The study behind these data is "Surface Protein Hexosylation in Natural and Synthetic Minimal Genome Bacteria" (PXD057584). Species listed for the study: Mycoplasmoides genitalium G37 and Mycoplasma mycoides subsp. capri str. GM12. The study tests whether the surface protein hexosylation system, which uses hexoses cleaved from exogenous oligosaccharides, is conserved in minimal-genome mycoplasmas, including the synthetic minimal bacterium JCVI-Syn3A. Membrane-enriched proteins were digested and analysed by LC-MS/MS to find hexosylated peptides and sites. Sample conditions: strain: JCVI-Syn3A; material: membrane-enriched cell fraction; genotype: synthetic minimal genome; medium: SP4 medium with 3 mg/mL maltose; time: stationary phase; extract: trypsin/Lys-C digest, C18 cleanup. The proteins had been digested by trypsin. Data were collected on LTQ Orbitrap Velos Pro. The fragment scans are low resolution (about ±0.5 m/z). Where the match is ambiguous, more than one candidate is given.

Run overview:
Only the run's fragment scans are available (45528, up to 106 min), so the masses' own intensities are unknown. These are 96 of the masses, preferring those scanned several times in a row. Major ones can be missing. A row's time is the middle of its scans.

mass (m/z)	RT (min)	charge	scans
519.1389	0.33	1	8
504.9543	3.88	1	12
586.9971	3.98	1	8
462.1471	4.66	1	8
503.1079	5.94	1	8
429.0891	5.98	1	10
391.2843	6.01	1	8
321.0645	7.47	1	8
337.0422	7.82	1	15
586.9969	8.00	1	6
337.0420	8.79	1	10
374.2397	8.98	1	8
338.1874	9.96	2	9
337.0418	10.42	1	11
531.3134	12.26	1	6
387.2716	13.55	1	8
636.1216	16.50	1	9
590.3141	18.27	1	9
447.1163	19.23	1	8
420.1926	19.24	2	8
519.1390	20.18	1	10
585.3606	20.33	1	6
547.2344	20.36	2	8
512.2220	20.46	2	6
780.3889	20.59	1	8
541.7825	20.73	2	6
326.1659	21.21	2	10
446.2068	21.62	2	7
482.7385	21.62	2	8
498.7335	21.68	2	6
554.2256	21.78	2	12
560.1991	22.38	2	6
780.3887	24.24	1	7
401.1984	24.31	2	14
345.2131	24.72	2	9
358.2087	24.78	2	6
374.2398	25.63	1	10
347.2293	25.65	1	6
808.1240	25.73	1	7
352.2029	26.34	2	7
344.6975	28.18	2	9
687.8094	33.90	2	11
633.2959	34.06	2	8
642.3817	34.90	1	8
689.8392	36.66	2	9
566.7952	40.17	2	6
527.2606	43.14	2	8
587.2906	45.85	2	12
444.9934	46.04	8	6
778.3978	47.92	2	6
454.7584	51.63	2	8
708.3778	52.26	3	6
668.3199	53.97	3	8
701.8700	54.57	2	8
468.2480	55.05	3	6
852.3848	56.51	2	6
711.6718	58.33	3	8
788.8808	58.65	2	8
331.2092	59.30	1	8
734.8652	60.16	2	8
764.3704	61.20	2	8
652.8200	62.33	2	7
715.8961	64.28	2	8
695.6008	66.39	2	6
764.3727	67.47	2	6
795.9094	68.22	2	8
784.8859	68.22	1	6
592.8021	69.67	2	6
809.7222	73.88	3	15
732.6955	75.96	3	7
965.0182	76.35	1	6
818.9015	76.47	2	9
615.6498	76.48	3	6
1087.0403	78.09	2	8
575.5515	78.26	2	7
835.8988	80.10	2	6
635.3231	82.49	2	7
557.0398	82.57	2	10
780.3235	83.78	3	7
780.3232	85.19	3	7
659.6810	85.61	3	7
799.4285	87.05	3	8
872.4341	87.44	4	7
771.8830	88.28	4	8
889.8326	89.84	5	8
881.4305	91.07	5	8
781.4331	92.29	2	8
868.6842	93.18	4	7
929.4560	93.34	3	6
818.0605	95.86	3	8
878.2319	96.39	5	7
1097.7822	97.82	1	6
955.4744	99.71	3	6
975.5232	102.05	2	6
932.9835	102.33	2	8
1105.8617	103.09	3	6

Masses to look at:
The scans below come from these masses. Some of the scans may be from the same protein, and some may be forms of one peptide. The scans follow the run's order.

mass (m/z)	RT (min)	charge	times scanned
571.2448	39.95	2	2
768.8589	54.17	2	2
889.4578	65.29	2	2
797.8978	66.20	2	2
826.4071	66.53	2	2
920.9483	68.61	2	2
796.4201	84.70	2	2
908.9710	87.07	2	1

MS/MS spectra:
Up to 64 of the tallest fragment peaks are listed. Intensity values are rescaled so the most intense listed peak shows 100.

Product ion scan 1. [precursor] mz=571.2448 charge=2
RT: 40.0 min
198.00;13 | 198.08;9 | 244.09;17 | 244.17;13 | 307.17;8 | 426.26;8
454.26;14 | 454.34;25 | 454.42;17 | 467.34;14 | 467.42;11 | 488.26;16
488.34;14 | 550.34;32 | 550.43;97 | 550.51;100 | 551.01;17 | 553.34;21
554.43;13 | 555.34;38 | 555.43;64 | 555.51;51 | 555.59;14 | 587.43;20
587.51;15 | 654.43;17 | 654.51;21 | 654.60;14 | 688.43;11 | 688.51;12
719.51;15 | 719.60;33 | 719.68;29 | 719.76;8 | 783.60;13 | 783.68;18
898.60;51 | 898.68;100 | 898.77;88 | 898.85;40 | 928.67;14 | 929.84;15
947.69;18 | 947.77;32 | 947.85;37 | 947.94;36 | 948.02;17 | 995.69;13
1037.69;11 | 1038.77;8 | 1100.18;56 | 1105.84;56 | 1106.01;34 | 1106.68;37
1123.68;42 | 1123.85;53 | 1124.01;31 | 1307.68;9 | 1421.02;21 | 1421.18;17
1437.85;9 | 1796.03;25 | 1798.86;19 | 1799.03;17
Match: NEDEVTFC[+57.0215]K
Confidence: highly likely
Other possibilities: none
Source protein: Methionyl-tRNA formyltransferase (fmt, Q6MTF8, Mycoplasma mycoides)
Labelled peaks: 307.17 [y2+]; 454.34 [y3+]; 555.43 [y4+]; 654.51 [y5+]; 783.68 [y6+]; 898.68 [y7+]; 244.09 [b2+]; 488.26 [b4+]; 587.43 [b5+]; 688.51 [b6+]; 995.69 [b8+]

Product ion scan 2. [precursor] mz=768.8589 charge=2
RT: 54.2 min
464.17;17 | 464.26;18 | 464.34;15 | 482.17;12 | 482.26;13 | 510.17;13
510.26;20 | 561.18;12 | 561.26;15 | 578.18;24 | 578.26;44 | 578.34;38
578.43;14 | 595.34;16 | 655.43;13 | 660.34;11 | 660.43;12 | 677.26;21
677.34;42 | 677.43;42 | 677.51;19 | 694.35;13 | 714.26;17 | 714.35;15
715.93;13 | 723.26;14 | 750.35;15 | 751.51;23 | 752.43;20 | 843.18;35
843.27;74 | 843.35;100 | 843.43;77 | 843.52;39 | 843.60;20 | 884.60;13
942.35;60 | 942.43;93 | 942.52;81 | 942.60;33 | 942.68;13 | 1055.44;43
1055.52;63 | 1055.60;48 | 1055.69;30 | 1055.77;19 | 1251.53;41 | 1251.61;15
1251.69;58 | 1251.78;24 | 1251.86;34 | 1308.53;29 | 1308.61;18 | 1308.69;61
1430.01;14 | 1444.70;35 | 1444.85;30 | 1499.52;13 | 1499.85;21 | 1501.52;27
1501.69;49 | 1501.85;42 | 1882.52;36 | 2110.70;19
Match: unidentified

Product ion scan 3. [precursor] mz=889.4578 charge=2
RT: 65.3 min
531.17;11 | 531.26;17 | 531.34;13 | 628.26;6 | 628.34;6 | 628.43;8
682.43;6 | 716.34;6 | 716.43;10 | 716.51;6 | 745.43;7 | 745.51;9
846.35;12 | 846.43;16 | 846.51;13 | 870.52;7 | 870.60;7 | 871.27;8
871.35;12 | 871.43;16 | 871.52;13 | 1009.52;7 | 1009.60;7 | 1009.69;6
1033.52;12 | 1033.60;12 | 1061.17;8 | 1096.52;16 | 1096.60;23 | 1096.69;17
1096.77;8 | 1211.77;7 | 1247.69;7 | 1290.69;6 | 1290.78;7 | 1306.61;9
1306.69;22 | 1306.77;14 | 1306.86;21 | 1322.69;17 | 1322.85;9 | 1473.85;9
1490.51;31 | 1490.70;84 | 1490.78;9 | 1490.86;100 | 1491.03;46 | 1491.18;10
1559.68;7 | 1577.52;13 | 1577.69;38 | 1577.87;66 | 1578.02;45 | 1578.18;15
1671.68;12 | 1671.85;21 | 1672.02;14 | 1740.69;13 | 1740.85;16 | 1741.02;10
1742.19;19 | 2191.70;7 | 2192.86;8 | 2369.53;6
Match: SLSPSPISYTTINNQR
Confidence: almost certain
Other possibilities: none
Source protein: Methionyl-tRNA formyltransferase (fmt, Q6MTF8, Mycoplasma mycoides)
Labelled peaks: 531.26 [y4+]; 745.51 [y6+]; 846.43 [y7+]; 1009.60 [y8+]; 1096.60 [y9+]; 1306.69 [y11+]; 1490.86 [y13+]; 1577.87 [y14+]; 682.43 [b7+]; 1033.52 [b10+]; 1247.69 [b12+]; 1473.85 [y13-NH3+]; 1559.68 [y14-H2O+]

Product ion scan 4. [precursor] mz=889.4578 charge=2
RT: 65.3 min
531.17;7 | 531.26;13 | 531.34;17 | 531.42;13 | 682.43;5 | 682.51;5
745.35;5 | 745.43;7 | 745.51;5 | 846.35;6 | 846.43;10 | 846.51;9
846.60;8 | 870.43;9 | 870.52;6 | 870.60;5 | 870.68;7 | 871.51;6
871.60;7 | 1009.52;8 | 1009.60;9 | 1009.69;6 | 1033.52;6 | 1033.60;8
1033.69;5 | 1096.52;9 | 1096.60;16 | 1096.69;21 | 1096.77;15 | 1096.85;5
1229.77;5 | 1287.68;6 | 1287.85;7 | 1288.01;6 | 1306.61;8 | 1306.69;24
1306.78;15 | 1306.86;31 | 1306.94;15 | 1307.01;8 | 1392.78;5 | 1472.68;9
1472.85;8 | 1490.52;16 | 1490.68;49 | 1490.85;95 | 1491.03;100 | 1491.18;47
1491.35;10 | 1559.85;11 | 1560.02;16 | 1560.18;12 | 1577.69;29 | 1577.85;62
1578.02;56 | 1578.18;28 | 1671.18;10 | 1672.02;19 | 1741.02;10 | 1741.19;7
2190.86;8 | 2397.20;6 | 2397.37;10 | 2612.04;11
Same precursor as scan 3 and at about the same time. Shared peaks include scan 3's y4+, y6+, y7+, y8+, y9+, y11+, y13+ and y14+.
Match: SLSPSPISYTTINNQR
Confidence: almost certain
Other possibilities: none
Source protein: Methionyl-tRNA formyltransferase (fmt, Q6MTF8, Mycoplasma mycoides)
Labelled peaks: 531.34 [y4+]; 745.43 [y6+]; 846.43 [y7+]; 1009.60 [y8+]; 1096.69 [y9+]; 1306.86 [y11+]; 1491.03 [y13+]; 1577.85 [y14+]; 682.51 [b7+]; 1033.60 [b10+]; 1472.85 [y13-H2O+]; 1560.02 [y14-H2O+]; 1229.77 [b12-H2O+]

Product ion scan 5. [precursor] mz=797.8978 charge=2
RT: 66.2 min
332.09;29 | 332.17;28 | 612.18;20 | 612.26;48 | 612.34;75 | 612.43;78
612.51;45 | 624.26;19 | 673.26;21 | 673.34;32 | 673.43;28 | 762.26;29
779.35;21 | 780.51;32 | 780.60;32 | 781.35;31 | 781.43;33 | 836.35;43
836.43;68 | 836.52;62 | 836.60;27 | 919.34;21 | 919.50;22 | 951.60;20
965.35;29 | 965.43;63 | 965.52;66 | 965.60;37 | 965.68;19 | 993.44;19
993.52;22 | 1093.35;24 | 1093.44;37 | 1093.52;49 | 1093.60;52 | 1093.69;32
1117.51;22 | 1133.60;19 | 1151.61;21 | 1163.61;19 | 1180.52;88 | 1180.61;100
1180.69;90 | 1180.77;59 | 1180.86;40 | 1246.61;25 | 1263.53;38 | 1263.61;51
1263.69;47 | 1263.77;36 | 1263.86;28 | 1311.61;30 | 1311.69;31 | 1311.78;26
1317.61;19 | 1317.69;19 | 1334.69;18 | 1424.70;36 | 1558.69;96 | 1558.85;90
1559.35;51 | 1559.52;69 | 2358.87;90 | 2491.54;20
Match: IGLMSQEYNNIANK
Confidence: almost certain
Other possibilities: none
Source protein: Phosphonates import ATP-binding protein PhnC (phnC, Q6MUF4, Mycoplasma mycoides)
Labelled peaks: 332.09 [y3+]; 673.34 [y6+]; 836.43 [y7+]; 965.52 [y8+]; 1093.60 [y9+]; 1180.61 [y10+]; 1311.69 [y11+]; 1424.70 [y12+]; 1263.61 [b11+]; 1334.69 [b12+]; 1163.61 [y10-NH3+]; 612.43 [b6-H2O+]; 1133.60 [b10-NH3+]; 1246.61 [b11-NH3+]; 1317.69 [b12-NH3+]

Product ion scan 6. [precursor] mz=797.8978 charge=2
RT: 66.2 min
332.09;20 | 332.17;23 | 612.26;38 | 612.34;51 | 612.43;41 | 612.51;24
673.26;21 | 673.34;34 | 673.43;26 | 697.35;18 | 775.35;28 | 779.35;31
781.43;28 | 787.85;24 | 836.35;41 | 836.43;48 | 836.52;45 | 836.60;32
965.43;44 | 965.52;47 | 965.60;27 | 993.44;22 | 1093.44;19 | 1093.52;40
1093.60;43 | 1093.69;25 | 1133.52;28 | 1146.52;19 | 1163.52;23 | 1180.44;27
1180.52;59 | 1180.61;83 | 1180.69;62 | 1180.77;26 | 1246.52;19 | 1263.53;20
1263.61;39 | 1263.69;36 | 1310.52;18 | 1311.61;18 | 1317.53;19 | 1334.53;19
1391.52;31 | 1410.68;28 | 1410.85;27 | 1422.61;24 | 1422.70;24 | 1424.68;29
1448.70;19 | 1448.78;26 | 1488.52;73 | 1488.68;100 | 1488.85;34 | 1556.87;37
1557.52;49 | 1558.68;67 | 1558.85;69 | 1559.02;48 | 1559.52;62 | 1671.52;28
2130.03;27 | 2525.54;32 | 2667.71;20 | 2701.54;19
Same precursor as scan 5 and at about the same time. The peaks in common include that scan's y3+, y6+, y7+, y8+, y9+, y10+, y11+ and y12+.
Match: IGLMSQEYNNIANK
Confidence: almost certain
Other possibilities: none
Source protein: Phosphonates import ATP-binding protein PhnC (phnC, Q6MUF4, Mycoplasma mycoides)
Labelled peaks: 332.17 [y3+]; 673.34 [y6+]; 836.43 [y7+]; 965.52 [y8+]; 1093.60 [y9+]; 1180.61 [y10+]; 1311.61 [y11+]; 1424.68 [y12+]; 1263.61 [b11+]; 1334.53 [b12+]; 1448.78 [b13+]; 1163.52 [y10-NH3+]; 612.34 [b6-H2O+]; 1133.52 [b10-NH3+]; 1246.52 [b11-NH3+]; 1317.53 [b12-NH3+]

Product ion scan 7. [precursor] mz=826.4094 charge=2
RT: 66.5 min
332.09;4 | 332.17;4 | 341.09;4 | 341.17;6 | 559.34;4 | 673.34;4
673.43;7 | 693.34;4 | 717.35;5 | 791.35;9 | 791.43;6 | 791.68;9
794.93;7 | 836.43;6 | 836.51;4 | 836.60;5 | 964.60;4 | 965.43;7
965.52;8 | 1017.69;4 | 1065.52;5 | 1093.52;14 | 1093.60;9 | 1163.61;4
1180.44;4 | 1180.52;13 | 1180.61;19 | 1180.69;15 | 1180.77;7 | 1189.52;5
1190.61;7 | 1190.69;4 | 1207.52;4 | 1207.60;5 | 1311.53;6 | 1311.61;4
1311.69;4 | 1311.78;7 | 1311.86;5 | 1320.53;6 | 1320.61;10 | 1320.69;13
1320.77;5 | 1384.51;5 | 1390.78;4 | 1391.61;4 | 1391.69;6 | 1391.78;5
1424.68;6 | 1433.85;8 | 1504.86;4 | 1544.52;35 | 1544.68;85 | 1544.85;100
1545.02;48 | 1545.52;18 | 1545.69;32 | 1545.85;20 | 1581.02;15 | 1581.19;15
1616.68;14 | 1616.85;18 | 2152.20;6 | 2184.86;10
Match: [+57.0215]-IGLMSQEYNNIANK
Confidence: about even
Other possibilities: none
Source protein: Phosphonates import ATP-binding protein PhnC (phnC, Q6MUF4, Mycoplasma mycoides), if the peptide is right
Labelled peaks: 332.17 [y3+]; 673.43 [y6+]; 836.43 [y7+]; 965.52 [y8+]; 1180.61 [y10+]; 1311.78 [y11+]; 1424.68 [y12+]; 341.17 [b3+]; 1207.60 [b10+]; 1320.69 [b11+]; 1391.69 [b12+]; 1163.61 [y10-NH3+]; 1189.52 [b10-H2O+]; 1190.61 [b10-NH3+]; 1065.52 [a9+]; 1093.52 [y9+ or b9+]

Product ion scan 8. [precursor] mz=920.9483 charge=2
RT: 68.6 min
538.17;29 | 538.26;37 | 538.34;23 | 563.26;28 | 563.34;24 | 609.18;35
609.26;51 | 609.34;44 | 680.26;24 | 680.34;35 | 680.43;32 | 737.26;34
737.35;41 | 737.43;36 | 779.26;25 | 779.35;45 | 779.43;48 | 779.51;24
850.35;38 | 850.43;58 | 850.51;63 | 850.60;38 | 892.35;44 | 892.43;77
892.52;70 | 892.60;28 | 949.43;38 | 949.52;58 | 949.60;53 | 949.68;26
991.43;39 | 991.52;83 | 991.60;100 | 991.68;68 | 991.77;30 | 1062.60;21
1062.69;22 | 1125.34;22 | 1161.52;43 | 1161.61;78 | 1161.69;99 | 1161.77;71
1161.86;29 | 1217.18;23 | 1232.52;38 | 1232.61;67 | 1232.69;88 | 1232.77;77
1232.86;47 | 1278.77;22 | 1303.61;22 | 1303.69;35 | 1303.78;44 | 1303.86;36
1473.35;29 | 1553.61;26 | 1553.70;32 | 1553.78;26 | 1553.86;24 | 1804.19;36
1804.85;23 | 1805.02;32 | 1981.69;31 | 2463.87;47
Match: [-17.0265]-QTSTHAAGIVLTDC[+57.0215]DLR
Confidence: almost certain
Other possibilities: none
Source protein: DNA-directed DNA polymerase (dnaE, A0AAE2EIW8, Mycoplasma mycoides)
Labelled peaks: 563.26 [y4+]; 779.43 [y6+]; 892.43 [y7+]; 991.60 [y8+]; 1161.69 [y10+]; 1232.69 [y11+]; 1303.78 [y12+]; 538.26 [b5+]; 609.26 [b6+]; 680.34 [b7+]; 737.35 [b8+]; 850.51 [b9+]; 949.52 [b10+]; 1062.69 [b11+]; 1278.77 [b13+]; 1553.70 [b15+]

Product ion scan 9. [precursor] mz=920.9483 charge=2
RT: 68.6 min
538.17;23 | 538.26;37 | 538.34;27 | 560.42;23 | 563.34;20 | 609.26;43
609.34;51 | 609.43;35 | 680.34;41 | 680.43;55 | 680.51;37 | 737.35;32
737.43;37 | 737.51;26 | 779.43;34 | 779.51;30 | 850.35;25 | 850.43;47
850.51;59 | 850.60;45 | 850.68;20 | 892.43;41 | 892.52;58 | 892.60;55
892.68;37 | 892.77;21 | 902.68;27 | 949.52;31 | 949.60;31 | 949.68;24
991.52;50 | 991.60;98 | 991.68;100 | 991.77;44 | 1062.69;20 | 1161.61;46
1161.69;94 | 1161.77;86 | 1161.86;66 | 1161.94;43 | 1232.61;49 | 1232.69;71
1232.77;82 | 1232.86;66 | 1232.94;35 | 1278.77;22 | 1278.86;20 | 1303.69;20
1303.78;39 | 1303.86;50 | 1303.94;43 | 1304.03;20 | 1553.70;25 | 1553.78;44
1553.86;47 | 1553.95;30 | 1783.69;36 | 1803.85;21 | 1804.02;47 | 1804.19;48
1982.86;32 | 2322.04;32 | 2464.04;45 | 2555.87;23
The same precursor as scan 8 and at about the same time. The peaks in common include scan 8's b15+, y4+, y6+, y7+, y8+, y10+, y11+ and y12+.
Match: [-17.0265]-QTSTHAAGIVLTDC[+57.0215]DLR
Confidence: almost certain
Other possibilities: none
Source protein: DNA-directed DNA polymerase (dnaE, A0AAE2EIW8, Mycoplasma mycoides)
Labelled peaks: 563.34 [y4+]; 779.43 [y6+]; 892.52 [y7+]; 991.68 [y8+]; 1161.69 [y10+]; 1232.77 [y11+]; 1303.86 [y12+]; 538.26 [b5+]; 609.34 [b6+]; 680.43 [b7+]; 737.43 [b8+]; 850.51 [b9+]; 949.52 [b10+]; 1062.69 [b11+]; 1278.77 [b13+]; 1553.86 [b15+]

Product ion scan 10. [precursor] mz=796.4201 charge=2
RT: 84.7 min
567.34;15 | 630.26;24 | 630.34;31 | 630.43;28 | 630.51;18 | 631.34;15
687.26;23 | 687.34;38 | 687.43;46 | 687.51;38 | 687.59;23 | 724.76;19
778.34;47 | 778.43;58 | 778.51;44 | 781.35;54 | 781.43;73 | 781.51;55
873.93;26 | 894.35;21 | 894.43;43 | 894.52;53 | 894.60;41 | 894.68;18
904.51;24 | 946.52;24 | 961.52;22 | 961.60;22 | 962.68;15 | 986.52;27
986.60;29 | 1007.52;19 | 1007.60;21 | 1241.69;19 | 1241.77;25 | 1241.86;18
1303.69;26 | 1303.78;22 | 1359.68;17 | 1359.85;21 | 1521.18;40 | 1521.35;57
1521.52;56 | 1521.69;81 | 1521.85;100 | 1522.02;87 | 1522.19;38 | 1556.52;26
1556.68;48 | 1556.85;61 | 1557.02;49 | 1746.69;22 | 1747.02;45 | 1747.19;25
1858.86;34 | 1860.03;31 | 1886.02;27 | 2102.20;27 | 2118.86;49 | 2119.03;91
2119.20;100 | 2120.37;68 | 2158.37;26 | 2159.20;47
Match: ENLDLLISQANAYK
Confidence: about even
Other possibilities: none
Source protein: DNA-directed DNA polymerase (dnaE, A0AAE2EIW8, Mycoplasma mycoides), if the peptide is right
Labelled peaks: 781.43 [y7+]; 894.52 [y8+]; 1007.60 [y9+]; 567.34 [b5-H2O+]

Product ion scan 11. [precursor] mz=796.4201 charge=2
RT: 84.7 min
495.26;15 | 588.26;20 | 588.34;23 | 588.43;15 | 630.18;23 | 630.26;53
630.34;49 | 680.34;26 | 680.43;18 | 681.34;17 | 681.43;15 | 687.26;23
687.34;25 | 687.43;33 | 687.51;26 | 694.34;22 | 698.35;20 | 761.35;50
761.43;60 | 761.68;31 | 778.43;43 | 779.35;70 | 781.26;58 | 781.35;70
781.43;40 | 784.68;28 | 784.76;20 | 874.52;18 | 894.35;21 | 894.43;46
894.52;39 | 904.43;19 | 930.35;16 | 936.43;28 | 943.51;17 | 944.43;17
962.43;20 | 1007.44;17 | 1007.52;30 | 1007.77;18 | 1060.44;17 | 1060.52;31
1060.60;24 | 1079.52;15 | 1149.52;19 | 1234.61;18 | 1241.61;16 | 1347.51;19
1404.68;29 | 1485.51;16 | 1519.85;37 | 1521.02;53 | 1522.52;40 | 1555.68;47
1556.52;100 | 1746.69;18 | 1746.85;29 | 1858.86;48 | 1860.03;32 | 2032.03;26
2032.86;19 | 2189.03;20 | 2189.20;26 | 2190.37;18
Match: ENLDLLISQANAYK
Confidence: highly likely
Other possibilities: none
Source protein: DNA-directed DNA polymerase (dnaE, A0AAE2EIW8, Mycoplasma mycoides)
Labelled peaks: 495.26 [y4+]; 694.34 [y6+]; 781.35 [y7+]; 894.43 [y8+]; 1007.52 [y9+]; 698.35 [b6+]; 680.34 [b6-H2O+]; 1079.52 [b10-H2O+]

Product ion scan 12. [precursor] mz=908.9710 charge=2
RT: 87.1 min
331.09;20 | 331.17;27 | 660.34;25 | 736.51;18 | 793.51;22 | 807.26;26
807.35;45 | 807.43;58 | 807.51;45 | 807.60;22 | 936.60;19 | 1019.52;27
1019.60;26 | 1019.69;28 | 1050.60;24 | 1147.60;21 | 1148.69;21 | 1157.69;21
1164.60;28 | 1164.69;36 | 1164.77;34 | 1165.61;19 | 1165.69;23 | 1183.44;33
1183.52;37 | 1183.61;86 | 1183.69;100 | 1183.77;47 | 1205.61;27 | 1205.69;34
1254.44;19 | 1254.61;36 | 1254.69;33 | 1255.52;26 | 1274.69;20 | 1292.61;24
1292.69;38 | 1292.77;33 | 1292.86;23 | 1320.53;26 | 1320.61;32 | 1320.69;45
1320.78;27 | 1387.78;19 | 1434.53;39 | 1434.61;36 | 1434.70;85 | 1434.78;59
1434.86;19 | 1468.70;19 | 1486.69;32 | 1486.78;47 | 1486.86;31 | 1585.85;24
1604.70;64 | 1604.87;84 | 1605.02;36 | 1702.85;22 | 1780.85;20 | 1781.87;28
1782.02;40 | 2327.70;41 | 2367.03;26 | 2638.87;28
Match: VIGLNN[+0.9840]GEIVFDDVPSK
Confidence: highly likely
Other possibilities: none
Source protein: Phosphonates import ATP-binding protein PhnC (phnC, Q6MUF4, Mycoplasma mycoides)
Labelled peaks: 331.17 [y3+]; 660.34 [y6+]; 807.43 [y7+]; 1019.69 [y9+]; 1148.69 [y10+]; 1205.69 [y11+]; 1320.69 [y12+]; 1434.70 [y13+]; 1604.87 [y15+]; 1157.69 [b11+]; 1387.78 [b13+]; 1486.78 [b14+]; 1254.61 [b12-H2O+]; 1468.70 [b14-H2O+]

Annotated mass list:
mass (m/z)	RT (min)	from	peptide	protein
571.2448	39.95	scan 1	NEDEVTFC[+57.0215]K	fmt
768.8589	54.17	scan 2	unlabelled	-
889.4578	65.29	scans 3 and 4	SLSPSPISYTTINNQR	fmt
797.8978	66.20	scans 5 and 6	IGLMSQEYNNIANK	phnC
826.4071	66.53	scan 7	[+57.0215]-IGLMSQEYNNIANK (only a guess)	phnC, if the peptide is right
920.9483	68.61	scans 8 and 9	[-17.0265]-QTSTHAAGIVLTDC[+57.0215]DLR	dnaE
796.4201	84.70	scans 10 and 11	ENLDLLISQANAYK	dnaE
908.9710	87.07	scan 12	VIGLNN[+0.9840]GEIVFDDVPSK	phnC

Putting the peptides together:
- Scans 1, 3 and 4: 2 peptides of Methionyl-tRNA formyltransferase (fmt, Q6MTF8, Mycoplasma mycoides). These scans cover residues 197-205 and 229-244 of its 317 residues.
- Scans 5, 6 and 12: 2 peptides of Phosphonates import ATP-binding protein PhnC (phnC, Q6MUF4, Mycoplasma mycoides). These scans cover residues 87-100 and 222-238 of its 250 residues. Scan 7 may belong here too.
- Scans 8, 9 and 11: 2 peptides of DNA-directed DNA polymerase (dnaE, A0AAE2EIW8, Mycoplasma mycoides). These scans cover residues 451-467 and 831-844 of its 987 residues. Scan 10 may belong here too.